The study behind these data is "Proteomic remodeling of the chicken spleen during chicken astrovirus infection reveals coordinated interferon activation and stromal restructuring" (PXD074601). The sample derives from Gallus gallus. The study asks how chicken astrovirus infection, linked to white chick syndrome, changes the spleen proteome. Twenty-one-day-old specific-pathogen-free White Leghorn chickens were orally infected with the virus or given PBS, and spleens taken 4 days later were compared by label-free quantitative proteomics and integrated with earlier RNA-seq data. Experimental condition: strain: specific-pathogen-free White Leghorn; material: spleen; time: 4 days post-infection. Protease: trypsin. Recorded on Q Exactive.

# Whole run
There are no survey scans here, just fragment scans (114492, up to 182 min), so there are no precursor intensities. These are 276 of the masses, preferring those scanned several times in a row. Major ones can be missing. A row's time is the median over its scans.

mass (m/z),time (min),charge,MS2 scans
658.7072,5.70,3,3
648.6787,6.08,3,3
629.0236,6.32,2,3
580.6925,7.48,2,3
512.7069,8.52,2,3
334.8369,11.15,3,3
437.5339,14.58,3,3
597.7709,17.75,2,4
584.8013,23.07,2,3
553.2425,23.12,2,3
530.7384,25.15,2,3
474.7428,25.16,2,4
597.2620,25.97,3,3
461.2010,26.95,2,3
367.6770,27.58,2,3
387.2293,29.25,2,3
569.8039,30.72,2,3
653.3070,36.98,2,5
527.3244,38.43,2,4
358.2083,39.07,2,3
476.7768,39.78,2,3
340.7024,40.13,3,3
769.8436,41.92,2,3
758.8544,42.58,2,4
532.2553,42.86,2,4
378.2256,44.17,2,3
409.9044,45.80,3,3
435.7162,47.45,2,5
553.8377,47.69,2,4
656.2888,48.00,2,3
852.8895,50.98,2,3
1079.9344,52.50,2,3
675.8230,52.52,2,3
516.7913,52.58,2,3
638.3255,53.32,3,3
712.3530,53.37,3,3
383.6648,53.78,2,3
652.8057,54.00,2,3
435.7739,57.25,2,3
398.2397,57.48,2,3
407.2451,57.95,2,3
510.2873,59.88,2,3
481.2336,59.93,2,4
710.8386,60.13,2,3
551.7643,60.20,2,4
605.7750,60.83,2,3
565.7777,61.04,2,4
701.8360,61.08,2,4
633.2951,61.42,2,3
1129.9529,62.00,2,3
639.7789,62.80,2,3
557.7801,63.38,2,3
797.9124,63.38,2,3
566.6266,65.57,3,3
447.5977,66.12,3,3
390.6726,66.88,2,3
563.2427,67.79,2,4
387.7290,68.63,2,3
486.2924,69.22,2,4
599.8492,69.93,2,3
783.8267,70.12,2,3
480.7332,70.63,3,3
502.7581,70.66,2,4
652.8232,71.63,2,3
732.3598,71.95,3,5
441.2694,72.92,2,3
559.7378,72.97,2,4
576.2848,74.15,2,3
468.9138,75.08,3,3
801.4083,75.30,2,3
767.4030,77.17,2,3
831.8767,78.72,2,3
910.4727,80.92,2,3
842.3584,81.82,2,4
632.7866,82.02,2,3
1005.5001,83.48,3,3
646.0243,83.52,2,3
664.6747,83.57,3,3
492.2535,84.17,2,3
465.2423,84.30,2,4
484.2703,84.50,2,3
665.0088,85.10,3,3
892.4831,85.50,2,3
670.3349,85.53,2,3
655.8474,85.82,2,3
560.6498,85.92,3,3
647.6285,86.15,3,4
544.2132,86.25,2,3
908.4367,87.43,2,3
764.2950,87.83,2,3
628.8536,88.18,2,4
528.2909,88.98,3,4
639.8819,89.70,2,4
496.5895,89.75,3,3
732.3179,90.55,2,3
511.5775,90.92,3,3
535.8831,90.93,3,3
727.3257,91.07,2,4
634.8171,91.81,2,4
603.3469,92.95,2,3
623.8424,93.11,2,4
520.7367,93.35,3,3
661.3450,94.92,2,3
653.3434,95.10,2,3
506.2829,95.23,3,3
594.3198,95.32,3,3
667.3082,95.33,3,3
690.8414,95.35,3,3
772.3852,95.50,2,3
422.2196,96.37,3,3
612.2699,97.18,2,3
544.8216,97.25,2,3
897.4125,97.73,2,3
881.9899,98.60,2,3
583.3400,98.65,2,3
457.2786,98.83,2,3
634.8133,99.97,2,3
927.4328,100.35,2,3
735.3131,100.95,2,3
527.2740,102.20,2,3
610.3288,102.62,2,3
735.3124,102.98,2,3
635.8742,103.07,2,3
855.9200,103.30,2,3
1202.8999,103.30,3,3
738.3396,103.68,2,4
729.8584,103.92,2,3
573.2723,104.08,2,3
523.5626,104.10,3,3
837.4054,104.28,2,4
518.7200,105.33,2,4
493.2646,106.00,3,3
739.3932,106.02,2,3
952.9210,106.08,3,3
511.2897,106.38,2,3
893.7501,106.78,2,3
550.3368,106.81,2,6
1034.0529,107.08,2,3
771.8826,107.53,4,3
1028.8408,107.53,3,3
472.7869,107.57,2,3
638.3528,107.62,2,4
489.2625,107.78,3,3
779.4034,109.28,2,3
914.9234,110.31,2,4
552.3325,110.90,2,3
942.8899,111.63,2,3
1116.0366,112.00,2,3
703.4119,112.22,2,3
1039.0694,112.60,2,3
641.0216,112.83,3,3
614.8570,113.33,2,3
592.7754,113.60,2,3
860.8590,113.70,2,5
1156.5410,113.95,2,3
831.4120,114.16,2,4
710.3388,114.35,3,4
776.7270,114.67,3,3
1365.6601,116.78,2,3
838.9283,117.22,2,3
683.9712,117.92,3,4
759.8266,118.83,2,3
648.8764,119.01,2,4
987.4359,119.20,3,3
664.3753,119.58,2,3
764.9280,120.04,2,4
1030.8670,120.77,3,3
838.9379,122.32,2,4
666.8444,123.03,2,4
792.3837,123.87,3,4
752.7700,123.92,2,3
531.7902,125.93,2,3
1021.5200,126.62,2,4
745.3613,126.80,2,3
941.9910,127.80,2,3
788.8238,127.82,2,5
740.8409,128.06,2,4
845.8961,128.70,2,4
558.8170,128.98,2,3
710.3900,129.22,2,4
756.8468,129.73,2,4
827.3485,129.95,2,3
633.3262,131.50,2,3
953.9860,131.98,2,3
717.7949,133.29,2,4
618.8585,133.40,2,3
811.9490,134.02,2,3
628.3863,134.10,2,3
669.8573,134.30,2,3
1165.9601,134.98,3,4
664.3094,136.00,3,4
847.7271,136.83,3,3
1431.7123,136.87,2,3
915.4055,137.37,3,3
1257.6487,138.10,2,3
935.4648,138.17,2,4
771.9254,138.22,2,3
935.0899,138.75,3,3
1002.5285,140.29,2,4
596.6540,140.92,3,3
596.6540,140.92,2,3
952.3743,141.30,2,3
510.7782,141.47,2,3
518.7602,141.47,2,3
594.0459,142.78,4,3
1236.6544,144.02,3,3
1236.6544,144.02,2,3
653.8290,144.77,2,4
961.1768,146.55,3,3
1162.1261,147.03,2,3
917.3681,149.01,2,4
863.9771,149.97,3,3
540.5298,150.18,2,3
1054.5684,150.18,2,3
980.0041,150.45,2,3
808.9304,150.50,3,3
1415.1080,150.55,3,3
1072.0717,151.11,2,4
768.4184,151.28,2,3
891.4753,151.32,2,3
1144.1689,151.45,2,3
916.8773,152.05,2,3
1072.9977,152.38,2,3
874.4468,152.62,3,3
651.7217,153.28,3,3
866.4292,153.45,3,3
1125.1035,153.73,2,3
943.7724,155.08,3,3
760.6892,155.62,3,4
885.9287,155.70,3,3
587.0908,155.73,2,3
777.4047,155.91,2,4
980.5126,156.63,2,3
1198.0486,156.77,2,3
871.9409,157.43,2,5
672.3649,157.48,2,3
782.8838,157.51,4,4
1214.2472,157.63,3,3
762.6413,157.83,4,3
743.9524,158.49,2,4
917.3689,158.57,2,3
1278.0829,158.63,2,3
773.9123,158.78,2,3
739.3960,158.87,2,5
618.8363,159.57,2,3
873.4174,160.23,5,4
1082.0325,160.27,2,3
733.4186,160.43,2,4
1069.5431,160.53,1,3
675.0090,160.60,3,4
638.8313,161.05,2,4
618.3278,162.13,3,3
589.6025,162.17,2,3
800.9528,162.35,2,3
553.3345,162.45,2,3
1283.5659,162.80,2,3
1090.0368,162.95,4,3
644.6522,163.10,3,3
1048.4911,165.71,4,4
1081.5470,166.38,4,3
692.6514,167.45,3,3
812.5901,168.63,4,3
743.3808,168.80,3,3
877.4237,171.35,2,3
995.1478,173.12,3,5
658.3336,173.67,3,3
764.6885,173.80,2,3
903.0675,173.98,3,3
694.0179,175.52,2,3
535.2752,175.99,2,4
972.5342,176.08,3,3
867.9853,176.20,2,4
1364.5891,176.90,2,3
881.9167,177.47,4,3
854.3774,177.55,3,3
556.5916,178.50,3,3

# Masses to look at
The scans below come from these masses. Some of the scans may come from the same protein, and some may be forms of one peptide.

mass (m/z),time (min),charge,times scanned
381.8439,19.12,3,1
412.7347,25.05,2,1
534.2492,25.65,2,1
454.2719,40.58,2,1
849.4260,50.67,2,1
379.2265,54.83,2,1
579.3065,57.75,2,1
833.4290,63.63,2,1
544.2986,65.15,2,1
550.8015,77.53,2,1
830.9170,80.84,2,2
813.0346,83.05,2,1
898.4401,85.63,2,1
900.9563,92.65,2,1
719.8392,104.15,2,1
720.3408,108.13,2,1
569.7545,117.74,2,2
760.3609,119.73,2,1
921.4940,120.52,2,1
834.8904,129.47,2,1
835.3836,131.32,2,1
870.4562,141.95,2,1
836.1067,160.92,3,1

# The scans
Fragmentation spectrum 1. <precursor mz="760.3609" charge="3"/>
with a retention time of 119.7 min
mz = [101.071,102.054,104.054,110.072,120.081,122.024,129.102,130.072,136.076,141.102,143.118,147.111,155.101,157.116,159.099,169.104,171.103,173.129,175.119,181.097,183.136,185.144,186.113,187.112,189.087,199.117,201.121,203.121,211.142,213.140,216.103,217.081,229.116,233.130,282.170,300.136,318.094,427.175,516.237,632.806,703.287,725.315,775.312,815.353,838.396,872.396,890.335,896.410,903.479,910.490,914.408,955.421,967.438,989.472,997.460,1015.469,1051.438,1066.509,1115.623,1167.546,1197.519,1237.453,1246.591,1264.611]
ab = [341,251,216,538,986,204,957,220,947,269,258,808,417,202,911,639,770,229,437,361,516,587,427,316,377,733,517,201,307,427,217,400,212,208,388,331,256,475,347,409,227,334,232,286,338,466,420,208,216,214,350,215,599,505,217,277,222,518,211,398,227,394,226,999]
Candidates: {"SEGKNPDSVTPTVELNALC[+45.9877]MK": "99%"}
From: Double-stranded RNA-binding protein Staufen homolog 1 (RCJMB04_32c1, Q5ZHY4)
Peak assignments:
102.054: immonium E
104.054: immonium M
129.102: y1-H2O
147.111: y1
189.087: a2
217.081: b2
516.237: b5
632.806: y11^2
725.315: y6
815.353: b8
838.396: y7
896.410: b9-H2O
914.408: b9
967.438: y8
997.460: b10-H2O
1015.469: b10
1066.509: y9
1167.546: y10
1246.591: y11-H2O
1264.611: y11

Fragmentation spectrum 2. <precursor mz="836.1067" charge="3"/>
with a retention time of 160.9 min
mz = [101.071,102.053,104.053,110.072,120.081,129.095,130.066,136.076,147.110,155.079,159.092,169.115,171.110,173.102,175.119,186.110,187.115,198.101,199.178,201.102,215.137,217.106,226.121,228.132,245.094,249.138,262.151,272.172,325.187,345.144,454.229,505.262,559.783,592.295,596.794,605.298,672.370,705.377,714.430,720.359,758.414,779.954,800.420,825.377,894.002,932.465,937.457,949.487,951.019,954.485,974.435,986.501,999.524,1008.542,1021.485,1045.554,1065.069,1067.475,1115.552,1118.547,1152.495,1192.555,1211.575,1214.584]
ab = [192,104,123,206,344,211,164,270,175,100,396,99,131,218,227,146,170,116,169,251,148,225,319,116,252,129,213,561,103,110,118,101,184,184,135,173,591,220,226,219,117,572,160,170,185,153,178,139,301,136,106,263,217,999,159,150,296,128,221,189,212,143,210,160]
Candidates: {"IGNQELWLLPQVEWQPGETLR": "90%"}
From: Large ribosomal subunit protein mL46 (MRPL46, A0A8V0ZJT3)
Peak assignments:
101.071: immonium Q
102.053: immonium E
159.092: immonium W
171.110: b2
175.119: y1
672.370: y6
720.359: y12^2
800.420: y7
986.501: y8
1115.552: y9

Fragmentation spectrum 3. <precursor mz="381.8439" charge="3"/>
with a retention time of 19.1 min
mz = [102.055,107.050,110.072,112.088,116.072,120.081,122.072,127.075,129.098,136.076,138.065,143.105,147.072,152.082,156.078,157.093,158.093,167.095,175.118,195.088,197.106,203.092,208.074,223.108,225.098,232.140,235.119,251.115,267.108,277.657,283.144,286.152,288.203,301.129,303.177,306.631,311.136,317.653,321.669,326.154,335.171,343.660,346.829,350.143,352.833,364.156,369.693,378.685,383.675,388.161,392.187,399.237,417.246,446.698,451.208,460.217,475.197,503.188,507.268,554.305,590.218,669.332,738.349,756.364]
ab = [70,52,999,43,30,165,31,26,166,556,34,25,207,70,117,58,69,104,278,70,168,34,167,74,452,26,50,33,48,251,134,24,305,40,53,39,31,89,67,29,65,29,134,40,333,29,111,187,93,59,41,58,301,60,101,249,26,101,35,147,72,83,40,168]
Candidates: {"SHYSDHEIR": "99%"}
From: Large ribosomal subunit protein mL46 (MRPL46, A0A8V0ZJT3)
Peak assignments:
102.055: immonium E
110.072: immonium H
112.088: immonium R-NH3
136.076: immonium Y
158.093: y1-NH3
175.118: y1
197.106: a2
225.098: b2
267.108: internal HE
277.657: y4^2
288.203: y2
301.129: internal HY
335.171: y5^2
352.833: y8^3
378.685: y6^2
388.161: b3
399.237: y3-H2O
417.246: y3
451.208: y7-H2O^2
460.217: y7^2
475.197: b4
503.188: internal HYSD
554.305: y4
590.218: b5
669.332: y5
738.349: y6-H2O
756.364: y6

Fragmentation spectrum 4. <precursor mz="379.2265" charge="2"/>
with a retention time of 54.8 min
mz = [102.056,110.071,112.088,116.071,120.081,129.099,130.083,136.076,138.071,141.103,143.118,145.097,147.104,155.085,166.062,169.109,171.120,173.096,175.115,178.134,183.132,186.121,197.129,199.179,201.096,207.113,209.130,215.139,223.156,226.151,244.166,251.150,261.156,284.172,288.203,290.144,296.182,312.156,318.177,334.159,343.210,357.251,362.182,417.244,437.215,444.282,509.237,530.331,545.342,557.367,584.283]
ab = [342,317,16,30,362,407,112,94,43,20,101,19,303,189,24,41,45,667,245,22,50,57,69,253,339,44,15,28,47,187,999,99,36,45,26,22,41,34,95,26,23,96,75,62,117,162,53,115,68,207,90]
Candidates: {"AEISLPK": "65%", "AEISIPK": "10%"}
I/L variants: identical fragment masses.
From: AHNAK nucleoprotein 2 (AHNAK2, A0A8V0ZIT5), if the peptide is right
Peak assignments (top candidate):
102.056: immonium E
244.166: y2
357.251: y3
444.282: y4
557.367: y5

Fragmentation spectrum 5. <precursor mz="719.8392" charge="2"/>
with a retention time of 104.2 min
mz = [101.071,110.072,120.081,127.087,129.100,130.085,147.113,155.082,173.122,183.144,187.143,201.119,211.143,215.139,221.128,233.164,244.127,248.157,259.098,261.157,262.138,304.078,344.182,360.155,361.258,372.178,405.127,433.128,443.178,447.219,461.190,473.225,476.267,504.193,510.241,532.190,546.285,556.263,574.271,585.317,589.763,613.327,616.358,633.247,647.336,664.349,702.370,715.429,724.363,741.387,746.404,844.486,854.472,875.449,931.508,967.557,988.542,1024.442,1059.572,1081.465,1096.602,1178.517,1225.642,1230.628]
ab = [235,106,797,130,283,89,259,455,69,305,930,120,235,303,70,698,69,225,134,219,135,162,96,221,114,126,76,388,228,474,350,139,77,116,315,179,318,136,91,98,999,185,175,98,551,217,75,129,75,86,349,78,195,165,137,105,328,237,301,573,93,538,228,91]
Candidates: {"IFPGC[+45.9877]EVTVGQDK": "99%"}
From: Putative glutamine amidotransferase like class 1 domain containing 3A-like1 (GATD3AL1, A0A8V0X8X3)
Peak assignments:
101.071: immonium Q
120.081: immonium F
127.087: internal PG-CO
130.085: y1-NH3
147.113: y1
155.082: internal PG
233.164: a2
244.127: y2-H2O
261.157: b2
262.138: y2
304.078: internal PGC[+45.9877]
447.219: y4
532.190: internal PGC[+45.9877]EV
546.285: y5
589.763: y11^2
647.336: y6
746.404: y7
875.449: y8
1024.442: y9
1081.465: y10
1178.517: y11

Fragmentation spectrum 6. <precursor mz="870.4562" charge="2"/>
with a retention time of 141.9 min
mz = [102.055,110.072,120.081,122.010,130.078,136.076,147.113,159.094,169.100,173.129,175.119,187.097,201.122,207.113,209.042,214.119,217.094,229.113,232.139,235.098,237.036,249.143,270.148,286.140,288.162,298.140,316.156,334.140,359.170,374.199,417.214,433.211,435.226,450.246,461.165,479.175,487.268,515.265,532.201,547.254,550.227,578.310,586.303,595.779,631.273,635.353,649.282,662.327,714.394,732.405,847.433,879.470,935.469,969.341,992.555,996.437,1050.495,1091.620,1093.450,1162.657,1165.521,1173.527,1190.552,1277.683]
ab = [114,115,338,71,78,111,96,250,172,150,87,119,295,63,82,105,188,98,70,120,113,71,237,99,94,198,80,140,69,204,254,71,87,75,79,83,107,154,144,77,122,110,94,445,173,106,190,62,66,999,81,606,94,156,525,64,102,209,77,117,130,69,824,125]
Candidates: {"VSEFDAVIFPGGFGVAK": "99%"}
From: Putative glutamine amidotransferase like class 1 domain containing 3A-like1 (GATD3AL1, A0A8V0X8X3)
Peak assignments:
102.055: immonium E
120.081: immonium F
147.113: y1
169.100: b2-H2O
201.122: y2-NH3
286.140: internal DAV
298.140: b3-H2O
316.156: b3
334.140: internal FDA
359.170: internal FPGG
433.211: internal FDAV
479.175: internal SEFD
631.273: b6-H2O
635.353: y7
649.282: b6
732.405: y8
879.470: y9
992.555: y10
1091.620: y11
1162.657: y12
1277.683: y13

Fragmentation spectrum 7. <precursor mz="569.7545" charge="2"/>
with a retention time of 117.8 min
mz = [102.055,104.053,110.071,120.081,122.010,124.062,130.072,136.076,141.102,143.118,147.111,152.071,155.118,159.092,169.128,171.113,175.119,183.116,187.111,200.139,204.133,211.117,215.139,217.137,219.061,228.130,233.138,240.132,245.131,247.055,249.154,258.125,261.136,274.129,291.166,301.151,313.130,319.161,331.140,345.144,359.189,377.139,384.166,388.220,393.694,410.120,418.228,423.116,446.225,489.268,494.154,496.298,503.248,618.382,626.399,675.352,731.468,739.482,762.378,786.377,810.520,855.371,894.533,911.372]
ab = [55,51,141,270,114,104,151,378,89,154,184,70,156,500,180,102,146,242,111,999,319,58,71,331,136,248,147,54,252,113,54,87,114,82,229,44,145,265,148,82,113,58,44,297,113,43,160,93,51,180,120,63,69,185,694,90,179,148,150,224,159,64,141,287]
Candidates: {"NLC[+45.9877]SWAVDGK": "99%"}
From: Putative glutamine amidotransferase like class 1 domain containing 3A-like1 (GATD3AL1, A0A8V0X8X3)
Peak assignments:
147.111: y1
159.092: immonium W
187.111: y2-NH3
200.139: a2
204.133: y2
228.130: b2
301.151: y3-H2O
319.161: y3
377.139: b3
418.228: y4
423.116: internal C[+45.9877]SW
489.268: y5
494.154: internal C[+45.9877]SWA
675.352: y6
762.378: y7
911.372: y8

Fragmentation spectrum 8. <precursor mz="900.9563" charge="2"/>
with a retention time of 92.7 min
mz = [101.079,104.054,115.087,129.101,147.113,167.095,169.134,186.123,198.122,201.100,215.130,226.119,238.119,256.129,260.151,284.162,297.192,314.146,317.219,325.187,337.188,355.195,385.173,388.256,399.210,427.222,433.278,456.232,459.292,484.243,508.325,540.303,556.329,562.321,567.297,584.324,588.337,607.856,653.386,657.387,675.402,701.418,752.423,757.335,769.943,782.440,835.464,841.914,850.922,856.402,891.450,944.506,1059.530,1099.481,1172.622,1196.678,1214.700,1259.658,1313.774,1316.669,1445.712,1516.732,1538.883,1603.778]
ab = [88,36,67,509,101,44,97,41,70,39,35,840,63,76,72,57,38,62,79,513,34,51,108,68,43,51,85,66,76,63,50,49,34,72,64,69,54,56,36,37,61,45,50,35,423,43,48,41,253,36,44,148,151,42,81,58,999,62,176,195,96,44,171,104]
Candidates: {"VPSAEGSLDGGELEAAGLK via the M+1 peak": "99%"}
From: AHNAK nucleoprotein 2 (AHNAK2, A0A8V0ZIT5)
Peak assignments:
129.101: y1-H2O
147.113: y1
169.134: a2
238.119: internal PSA-H2O
256.129: internal PSA
284.162: b3
317.219: y3
337.188: b4-H2O
355.195: b4
385.173: internal PSAE
388.256: y4
459.292: y5
484.243: b5
588.337: y6
701.418: y7
841.914: y18-H2O^2
850.922: y18^2
856.402: b9
891.450: precursor-H2O^2
944.506: y10
1059.530: y11
1099.481: b12
1172.622: y12
1259.658: y13
1316.669: y14
1445.712: y15
1516.732: y16
1603.778: y17

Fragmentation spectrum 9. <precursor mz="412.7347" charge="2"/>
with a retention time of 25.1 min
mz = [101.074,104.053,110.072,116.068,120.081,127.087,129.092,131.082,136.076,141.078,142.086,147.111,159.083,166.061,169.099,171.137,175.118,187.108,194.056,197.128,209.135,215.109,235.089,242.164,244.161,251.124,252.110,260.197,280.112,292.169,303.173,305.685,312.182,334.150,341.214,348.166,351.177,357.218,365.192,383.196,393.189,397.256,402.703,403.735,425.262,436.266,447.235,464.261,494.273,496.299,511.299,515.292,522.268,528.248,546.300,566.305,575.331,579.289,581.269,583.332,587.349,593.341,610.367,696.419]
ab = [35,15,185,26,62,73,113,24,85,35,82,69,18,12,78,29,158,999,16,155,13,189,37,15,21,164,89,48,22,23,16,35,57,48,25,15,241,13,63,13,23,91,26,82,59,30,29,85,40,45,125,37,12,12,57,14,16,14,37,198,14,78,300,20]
Candidates: {"DVVNHLK": "80%"}
From: Putative glutamine amidotransferase like class 1 domain containing 3A-like1 (GATD3AL1, A0A8V0X8X3), if the peptide is right
Peak assignments:
110.072: immonium H
147.111: y1
187.108: a2
252.110: internal NH
260.197: y2
305.685: y5^2
351.177: internal VNH
365.192: internal NHL
397.256: y3
464.261: internal VNHL
494.273: y4-NH3
511.299: y4
593.341: y5-NH3
610.367: y5

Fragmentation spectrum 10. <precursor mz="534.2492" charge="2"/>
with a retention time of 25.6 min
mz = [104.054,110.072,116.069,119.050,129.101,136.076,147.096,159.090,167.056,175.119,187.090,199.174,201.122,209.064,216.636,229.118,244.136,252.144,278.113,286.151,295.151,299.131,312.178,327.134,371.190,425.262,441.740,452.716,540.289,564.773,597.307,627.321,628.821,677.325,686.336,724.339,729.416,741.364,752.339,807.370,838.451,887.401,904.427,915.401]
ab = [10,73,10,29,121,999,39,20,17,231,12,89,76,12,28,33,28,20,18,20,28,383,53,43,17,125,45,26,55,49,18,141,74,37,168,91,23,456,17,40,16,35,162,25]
Candidates: {"YYNSDIHR": "99%"}
From: Spermidine synthase (SRM, A0A1D5NY06)
Peak assignments:
110.072: immonium H
136.076: immonium Y
175.119: y1
201.122: internal DI-CO
229.118: internal DI
278.113: internal YN
295.151: y2-NH3
312.178: y2
327.134: b2
371.190: y6^2
425.262: y3
452.716: y7^2
540.289: y4
627.321: y5
724.339: y6-NH3
741.364: y6
887.401: y7-NH3
904.427: y7

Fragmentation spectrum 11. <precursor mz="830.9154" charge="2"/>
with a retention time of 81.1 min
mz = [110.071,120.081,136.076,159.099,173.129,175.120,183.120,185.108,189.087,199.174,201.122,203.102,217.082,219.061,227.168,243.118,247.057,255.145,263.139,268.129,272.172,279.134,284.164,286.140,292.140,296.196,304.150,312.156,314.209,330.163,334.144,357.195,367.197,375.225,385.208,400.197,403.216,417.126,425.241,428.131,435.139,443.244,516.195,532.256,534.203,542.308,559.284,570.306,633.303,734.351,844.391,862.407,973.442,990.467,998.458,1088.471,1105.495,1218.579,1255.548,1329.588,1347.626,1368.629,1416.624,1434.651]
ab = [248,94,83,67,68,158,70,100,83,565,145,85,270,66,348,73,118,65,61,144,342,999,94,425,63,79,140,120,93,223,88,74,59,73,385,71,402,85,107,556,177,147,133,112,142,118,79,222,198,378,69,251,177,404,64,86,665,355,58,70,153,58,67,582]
Candidates: {"LLSELDQQTTEMPR": "99%"}
From: Double-stranded RNA-binding protein Staufen homolog 1 (RCJMB04_32c1, Q5ZHY4)
Peak assignments:
173.129: internal LS-CO
175.120: y1
189.087: internal SE-CO
201.122: internal LS
203.102: internal TT
217.082: internal SE
255.145: y2-NH3
272.172: y2
296.196: b3-H2O
314.209: b3
403.216: y3
425.241: b4-H2O
443.244: b4
532.256: y4
633.303: y5
734.351: y6
844.391: y7-H2O
862.407: y7
973.442: y8-NH3
990.467: y8
1088.471: y9-NH3
1105.495: y9
1218.579: y10
1347.626: y11
1434.651: y12

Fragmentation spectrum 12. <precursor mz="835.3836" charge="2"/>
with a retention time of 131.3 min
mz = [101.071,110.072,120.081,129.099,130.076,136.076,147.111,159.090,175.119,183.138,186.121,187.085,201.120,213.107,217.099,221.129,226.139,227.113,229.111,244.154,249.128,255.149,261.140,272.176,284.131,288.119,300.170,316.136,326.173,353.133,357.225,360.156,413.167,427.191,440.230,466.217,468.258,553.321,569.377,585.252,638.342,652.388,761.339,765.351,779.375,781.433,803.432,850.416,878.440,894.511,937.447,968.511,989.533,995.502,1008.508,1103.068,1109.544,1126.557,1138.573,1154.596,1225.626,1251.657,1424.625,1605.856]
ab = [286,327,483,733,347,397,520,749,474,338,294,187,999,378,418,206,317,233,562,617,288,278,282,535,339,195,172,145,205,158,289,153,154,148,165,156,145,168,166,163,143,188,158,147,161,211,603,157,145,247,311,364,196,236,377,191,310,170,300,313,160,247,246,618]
Candidates: {"FPDAETASAIAELGC[+45.9877]K via the M+1 peak": "99%"}
From: Putative glutamine amidotransferase like class 1 domain containing 3A-like1 (GATD3AL1, A0A8V0X8X3)
Peak assignments:
120.081: immonium F
147.111: y1
227.113: b2-H2O
353.133: y3
360.156: b3
466.217: y4
761.339: y15^2
779.375: y7
850.416: y8
937.447: y9
1109.544: y11
1424.625: y14

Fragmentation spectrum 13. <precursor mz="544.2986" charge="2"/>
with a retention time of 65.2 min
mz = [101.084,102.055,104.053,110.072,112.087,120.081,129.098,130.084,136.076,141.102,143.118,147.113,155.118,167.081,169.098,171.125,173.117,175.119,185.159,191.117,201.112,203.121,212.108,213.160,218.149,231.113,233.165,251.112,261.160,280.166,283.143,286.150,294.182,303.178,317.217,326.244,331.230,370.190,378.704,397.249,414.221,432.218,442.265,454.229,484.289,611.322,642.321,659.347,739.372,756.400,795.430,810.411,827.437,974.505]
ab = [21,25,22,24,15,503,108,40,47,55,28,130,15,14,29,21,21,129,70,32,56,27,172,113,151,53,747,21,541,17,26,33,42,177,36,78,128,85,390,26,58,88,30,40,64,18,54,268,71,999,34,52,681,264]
Candidates: {"IFAPNIEQR": "99%"}
From: Putative glutamine amidotransferase like class 1 domain containing 3A-like1 (GATD3AL1, A0A8V0X8X3)
Peak assignments:
102.055: immonium E
112.087: immonium R-NH3
120.081: immonium F
141.102: internal AP-CO
169.098: internal AP
175.119: y1
233.165: a2
261.160: b2
283.143: internal APN
286.150: y2-NH3
303.178: y2
370.190: y6-NH3^2
378.704: y6^2
414.221: y7^2
432.218: y3
454.229: internal PNIE
642.321: y5-NH3
659.347: y5
739.372: y6-NH3
756.400: y6
810.411: y7-NH3
827.437: y7
974.505: y8

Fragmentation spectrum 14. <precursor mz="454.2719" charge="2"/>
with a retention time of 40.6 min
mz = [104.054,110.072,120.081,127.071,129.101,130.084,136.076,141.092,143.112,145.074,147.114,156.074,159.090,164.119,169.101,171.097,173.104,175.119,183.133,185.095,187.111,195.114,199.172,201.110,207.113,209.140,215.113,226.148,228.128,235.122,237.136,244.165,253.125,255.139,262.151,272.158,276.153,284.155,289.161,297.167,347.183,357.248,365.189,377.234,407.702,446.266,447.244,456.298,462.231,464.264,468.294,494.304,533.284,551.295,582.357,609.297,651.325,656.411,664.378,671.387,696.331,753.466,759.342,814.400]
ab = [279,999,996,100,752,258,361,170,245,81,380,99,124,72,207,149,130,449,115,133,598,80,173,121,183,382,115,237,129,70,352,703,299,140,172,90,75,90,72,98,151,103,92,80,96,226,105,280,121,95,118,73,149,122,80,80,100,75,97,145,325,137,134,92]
Candidates: {"HVQVSLPK": "98%"}
From: AHNAK nucleoprotein 2 (AHNAK2, A0A8V0ZIT5)
Peak assignments:
110.072: immonium H
129.101: y1-H2O
130.084: y1-NH3
147.114: y1
209.140: a2
237.136: b2
244.165: y2
276.153: b5^2
347.183: b3-H2O
357.248: y3
365.189: b3
377.234: y7-NH3^2
464.264: b4
533.284: b5-H2O
551.295: b5
664.378: b6

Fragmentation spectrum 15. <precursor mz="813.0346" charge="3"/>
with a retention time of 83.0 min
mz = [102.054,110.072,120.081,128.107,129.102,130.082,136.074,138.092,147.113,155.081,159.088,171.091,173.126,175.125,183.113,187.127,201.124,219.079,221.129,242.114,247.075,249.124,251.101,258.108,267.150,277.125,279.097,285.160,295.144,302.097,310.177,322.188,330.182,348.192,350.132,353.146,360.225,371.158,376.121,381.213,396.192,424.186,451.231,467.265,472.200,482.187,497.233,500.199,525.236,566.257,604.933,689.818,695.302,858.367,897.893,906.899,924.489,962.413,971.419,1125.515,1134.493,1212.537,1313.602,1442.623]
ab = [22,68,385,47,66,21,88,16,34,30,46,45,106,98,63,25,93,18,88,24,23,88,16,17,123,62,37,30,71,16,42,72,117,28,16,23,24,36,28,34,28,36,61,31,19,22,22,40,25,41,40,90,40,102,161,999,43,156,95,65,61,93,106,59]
Candidates: {"VTFFEPGSEETSTSNKEDEFR via the M+1 peak": "99%"}
From: Double-stranded RNA-binding protein Staufen homolog 1 (RCJMB04_32c1, Q5ZHY4)
Peak assignments:
102.054: immonium E
120.081: immonium F
155.081: internal PG
173.126: a2
183.113: b2-H2O
201.124: b2
221.129: internal TF-CO
242.114: internal PGS
249.124: internal TF
267.150: internal FF-CO
295.144: internal FF
322.188: y2
330.182: b3-H2O
348.192: b3
371.158: internal EPGS
396.192: internal TFF
424.186: internal FFE
451.231: y3
500.199: internal PGSEE
525.236: internal TFFE
566.257: y4
695.302: y5
858.367: y15^2
897.893: y16-H2O^2
906.899: y16^2
962.413: y17-H2O^2
971.419: y17^2
1125.515: y9
1313.602: y11

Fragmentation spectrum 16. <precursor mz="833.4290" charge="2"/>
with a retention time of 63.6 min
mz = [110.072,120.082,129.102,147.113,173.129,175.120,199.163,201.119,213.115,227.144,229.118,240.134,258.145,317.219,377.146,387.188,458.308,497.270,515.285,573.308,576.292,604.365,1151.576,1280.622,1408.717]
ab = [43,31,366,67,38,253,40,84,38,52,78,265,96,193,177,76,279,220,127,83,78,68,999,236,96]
Candidates: {"KEKEPEYMLITER": "90%"}
From: Double-stranded RNA-binding protein Staufen homolog 1 (RCJMB04_32c1, Q5ZHY4)
Peak assignments:
175.120: y1
240.134: b2-H2O
258.145: b2
387.188: internal EKE
497.270: b4-H2O
515.285: b4
576.292: y9^2
1151.576: y9
1280.622: y10
1408.717: y11

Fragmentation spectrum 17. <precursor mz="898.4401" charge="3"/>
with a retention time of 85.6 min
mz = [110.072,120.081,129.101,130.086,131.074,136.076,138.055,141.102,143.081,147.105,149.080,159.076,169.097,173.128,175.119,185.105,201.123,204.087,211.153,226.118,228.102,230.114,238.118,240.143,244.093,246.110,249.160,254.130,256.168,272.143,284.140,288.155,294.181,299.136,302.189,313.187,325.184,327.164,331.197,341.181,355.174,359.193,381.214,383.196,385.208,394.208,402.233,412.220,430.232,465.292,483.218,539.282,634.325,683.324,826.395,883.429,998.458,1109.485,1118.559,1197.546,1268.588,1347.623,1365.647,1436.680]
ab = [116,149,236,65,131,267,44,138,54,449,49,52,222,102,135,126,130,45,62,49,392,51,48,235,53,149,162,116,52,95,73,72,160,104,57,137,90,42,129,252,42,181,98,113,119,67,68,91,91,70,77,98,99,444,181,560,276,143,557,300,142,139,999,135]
Candidates: not identified

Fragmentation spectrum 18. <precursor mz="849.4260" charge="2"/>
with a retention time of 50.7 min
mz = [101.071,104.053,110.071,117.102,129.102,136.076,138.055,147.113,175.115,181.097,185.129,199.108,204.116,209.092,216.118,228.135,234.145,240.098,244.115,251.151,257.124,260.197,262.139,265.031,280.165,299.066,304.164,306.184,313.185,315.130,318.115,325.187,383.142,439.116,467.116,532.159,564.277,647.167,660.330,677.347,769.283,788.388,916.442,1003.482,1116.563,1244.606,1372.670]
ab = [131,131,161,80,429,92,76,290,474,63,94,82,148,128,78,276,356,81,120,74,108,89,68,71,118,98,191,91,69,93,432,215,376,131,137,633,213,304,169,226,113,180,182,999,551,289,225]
Candidates: {"EPVQQLSQQQVEER": "99%"}
From: Spermidine synthase (SRM, A0A1D5NY06)
Peak assignments:
101.071: immonium Q
175.115: y1
199.108: a2
209.092: b2-H2O
304.164: y2
325.187: internal PVQ
564.277: b5-H2O
660.330: y5
788.388: y6
916.442: y7
1003.482: y8
1116.563: y9
1244.606: y10
1372.670: y11

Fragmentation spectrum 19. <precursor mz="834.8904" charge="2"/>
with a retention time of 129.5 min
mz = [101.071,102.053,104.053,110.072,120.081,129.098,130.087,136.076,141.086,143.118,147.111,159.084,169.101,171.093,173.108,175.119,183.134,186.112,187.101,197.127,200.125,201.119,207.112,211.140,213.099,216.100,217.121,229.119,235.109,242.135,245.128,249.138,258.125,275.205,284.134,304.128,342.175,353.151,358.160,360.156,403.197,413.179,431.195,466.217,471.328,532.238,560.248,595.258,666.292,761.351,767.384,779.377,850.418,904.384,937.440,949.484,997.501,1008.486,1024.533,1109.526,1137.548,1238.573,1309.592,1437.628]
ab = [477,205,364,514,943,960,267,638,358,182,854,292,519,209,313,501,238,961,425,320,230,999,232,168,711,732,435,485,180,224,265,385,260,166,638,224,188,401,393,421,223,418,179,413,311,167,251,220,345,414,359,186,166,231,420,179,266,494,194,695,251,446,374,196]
Candidates: {"FPDAETASAIAELGC[+45.9877]K": "90%"}
From: Putative glutamine amidotransferase like class 1 domain containing 3A-like1 (GATD3AL1, A0A8V0X8X3)
Peak assignments:
120.081: immonium F
130.087: y1-NH3
147.111: y1
245.128: b2
360.156: b3
403.197: a4
413.179: b4-H2O
431.195: b4
466.217: y4
595.258: y5
666.292: y6
761.351: y15^2
779.377: y7
850.418: y8
937.440: y9
1008.486: y10
1109.526: y11
1238.573: y12
1309.592: y13

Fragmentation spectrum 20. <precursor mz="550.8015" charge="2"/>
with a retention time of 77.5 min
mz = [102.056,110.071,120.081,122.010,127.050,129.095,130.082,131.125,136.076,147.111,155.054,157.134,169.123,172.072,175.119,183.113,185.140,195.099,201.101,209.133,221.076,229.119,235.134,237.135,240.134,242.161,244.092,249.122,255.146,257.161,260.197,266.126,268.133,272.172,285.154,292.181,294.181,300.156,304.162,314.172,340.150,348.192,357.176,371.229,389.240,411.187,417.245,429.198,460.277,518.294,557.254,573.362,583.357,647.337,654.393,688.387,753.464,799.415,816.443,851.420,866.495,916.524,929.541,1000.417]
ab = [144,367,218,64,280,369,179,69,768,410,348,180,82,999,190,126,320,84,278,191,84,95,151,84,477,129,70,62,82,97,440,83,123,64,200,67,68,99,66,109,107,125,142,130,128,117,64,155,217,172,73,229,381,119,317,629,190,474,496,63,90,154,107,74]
Candidates: {"GNIQDLAELK": "99%"}
From: Putative glutamine amidotransferase like class 1 domain containing 3A-like1 (GATD3AL1, A0A8V0X8X3)
Peak assignments:
102.056: immonium E
147.111: y1
172.072: b2
257.161: a3
260.197: y2
268.133: b3-NH3
285.154: b3
300.156: internal DLA
314.172: internal LAE
357.176: internal IQD
371.229: y3-H2O
389.240: y3
429.198: internal DLAE
460.277: y4
573.362: y5
688.387: y6
799.415: y7-NH3
816.443: y7
929.541: y8

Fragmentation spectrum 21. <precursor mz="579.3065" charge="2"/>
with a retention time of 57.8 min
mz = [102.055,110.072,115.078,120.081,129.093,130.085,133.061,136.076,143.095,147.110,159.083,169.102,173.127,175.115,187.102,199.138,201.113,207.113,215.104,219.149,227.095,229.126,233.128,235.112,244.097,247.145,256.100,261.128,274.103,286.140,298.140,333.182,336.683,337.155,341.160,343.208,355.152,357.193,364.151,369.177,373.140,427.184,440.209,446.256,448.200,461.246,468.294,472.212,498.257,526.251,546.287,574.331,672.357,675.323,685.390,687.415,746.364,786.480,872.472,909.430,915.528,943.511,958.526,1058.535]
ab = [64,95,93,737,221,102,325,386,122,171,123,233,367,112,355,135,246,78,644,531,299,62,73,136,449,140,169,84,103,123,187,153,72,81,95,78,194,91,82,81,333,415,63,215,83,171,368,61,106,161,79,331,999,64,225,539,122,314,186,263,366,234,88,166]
Candidates: {"VDASLPEAEVK": "99%"}
From: AHNAK nucleoprotein 2 (AHNAK2, A0A8V0ZIT5)
Peak assignments:
102.055: immonium E
130.085: y1-NH3
147.110: y1
215.104: b2
274.103: internal DAS
286.140: b3
298.140: internal PEA
336.683: y6^2
427.184: internal PEAE
526.251: internal PEAEV
672.357: y6
872.472: y8
943.511: y9
1058.535: y10
Likely co-fragmented peptide: DQEVLLQTGR, charge 2, m/z 579.81; its peaks: y4 461.246, y5 574.331, y6 687.415, y7 786.480, y8 915.528

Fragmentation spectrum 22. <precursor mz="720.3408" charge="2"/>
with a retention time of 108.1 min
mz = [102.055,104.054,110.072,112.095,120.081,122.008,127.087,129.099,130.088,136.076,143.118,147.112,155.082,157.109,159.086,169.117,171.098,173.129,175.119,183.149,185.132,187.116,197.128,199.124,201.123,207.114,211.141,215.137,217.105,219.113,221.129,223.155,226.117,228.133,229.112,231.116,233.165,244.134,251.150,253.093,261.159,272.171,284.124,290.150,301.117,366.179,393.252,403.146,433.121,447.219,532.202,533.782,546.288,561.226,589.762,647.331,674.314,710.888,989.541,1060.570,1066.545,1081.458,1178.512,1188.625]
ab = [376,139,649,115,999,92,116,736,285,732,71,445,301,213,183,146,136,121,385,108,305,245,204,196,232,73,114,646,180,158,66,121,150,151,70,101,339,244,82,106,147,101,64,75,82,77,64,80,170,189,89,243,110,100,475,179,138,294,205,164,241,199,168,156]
Candidates: {"IFPGC[+45.9877]EVTVGQDK via the M+1 peak": "99%"}
From: Putative glutamine amidotransferase like class 1 domain containing 3A-like1 (GATD3AL1, A0A8V0X8X3)
Peak assignments:
102.055: immonium E
120.081: immonium F
130.088: y1-NH3
147.112: y1
233.165: a2
261.159: b2
433.121: internal PGC[+45.9877]E
447.219: y4
546.288: y5
589.762: y11^2
647.331: y6
1081.458: y10
1178.512: y11

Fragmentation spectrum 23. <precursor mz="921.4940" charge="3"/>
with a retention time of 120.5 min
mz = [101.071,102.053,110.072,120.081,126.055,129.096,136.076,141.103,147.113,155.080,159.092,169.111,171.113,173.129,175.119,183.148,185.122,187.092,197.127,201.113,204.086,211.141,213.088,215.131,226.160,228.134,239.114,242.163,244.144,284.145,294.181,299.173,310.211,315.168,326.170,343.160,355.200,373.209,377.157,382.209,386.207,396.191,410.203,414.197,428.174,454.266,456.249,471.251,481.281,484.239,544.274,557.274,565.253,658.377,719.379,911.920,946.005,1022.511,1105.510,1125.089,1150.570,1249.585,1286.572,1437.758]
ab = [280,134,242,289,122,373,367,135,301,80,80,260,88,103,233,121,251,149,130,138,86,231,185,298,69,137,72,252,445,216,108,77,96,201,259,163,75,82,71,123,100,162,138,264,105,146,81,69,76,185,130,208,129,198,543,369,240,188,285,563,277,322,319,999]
Candidates: {"AGAVDVSISAPDIKPPSVEGSLDLQAPK via the M+1 peak": "45%"}
From: AHNAK nucleoprotein 2 (AHNAK2, A0A8V0ZIT5), if the peptide is right
Peak assignments:
101.071: a2
147.113: y1
228.134: internal GAV
299.173: b4
326.170: internal PDI
343.160: internal GAVD
396.191: b5-H2O
414.197: b5
454.266: internal PDIK
456.249: y9-NH3^2
719.379: y14^2
946.005: b20^2
1125.089: y22^2
1437.758: y14

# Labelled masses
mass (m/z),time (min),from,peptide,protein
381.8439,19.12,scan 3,SHYSDHEIR,MRPL46
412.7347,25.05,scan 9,DVVNHLK (uncertain),"GATD3AL1, if the peptide is right"
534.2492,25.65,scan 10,YYNSDIHR,SRM
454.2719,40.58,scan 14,HVQVSLPK,AHNAK2
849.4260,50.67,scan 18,EPVQQLSQQQVEER,SRM
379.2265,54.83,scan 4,AEISLPK (uncertain),"AHNAK2, if the peptide is right"
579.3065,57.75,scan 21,VDASLPEAEVK,AHNAK2
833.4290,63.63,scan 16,KEKEPEYMLITER,Double-stranded RNA-binding protein Staufen homolog 1 (Q5ZHY4)
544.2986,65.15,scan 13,IFAPNIEQR,GATD3AL1
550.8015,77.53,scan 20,GNIQDLAELK,GATD3AL1
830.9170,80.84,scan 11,LLSELDQQTTEMPR,Double-stranded RNA-binding protein Staufen homolog 1 (Q5ZHY4)
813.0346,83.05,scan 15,VTFFEPGSEETSTSNKEDEFR via the M+1 peak,Double-stranded RNA-binding protein Staufen homolog 1 (Q5ZHY4)
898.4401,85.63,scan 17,unknown,-
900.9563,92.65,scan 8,VPSAEGSLDGGELEAAGLK via the M+1 peak,AHNAK2
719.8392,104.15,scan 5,IFPGC[+45.9877]EVTVGQDK,GATD3AL1
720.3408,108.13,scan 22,IFPGC[+45.9877]EVTVGQDK via the M+1 peak,GATD3AL1
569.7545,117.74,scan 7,NLC[+45.9877]SWAVDGK,GATD3AL1
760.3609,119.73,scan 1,SEGKNPDSVTPTVELNALC[+45.9877]MK,Double-stranded RNA-binding protein Staufen homolog 1 (Q5ZHY4)
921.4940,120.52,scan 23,AGAVDVSISAPDIKPPSVEGSLDLQAPK via the M+1 peak (only a guess),"AHNAK2, if the peptide is right"
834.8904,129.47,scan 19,FPDAETASAIAELGC[+45.9877]K,GATD3AL1
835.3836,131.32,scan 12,FPDAETASAIAELGC[+45.9877]K via the M+1 peak,GATD3AL1
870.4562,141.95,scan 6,VSEFDAVIFPGGFGVAK,GATD3AL1
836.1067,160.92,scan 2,IGNQELWLLPQVEWQPGETLR,MRPL46

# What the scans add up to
- Scans 1, 11, 15 and 16: 4 peptides of Double-stranded RNA-binding protein Staufen homolog 1 (RCJMB04_32c1, Q5ZHY4). These scans cover residues 153-173, 395-407, 479-499 and 647-660 of its 712 residues.
- Scans 2 and 3: 2 peptides of Large ribosomal subunit protein mL46 (MRPL46, A0A8V0ZJT3). These scans cover residues 209-217 and 295-315 of its 409 residues.
- Scans 5, 6, 7, 12, 13, 19, 20 and 22: 6 peptides of Putative glutamine amidotransferase like class 1 domain containing 3A-like1 (GATD3AL1, A0A8V0X8X3). These scans cover residues 123-131, 158-194, 229-241 and 247-262 of its 309 residues. Scan 9 may belong here too.
- Scans 8, 14 and 21: 3 peptides of AHNAK nucleoprotein 2 (AHNAK2, A0A8V0ZIT5). These scans cover residues 326-336, 591-598 and 714-732 of its 6687 residues. Scans 4 and 23 may belong here too.
- Scans 10 and 18: 2 peptides of Spermidine synthase (SRM, A0A1D5NY06). These scans cover residues 254-267 and 271-278 of its 294 residues.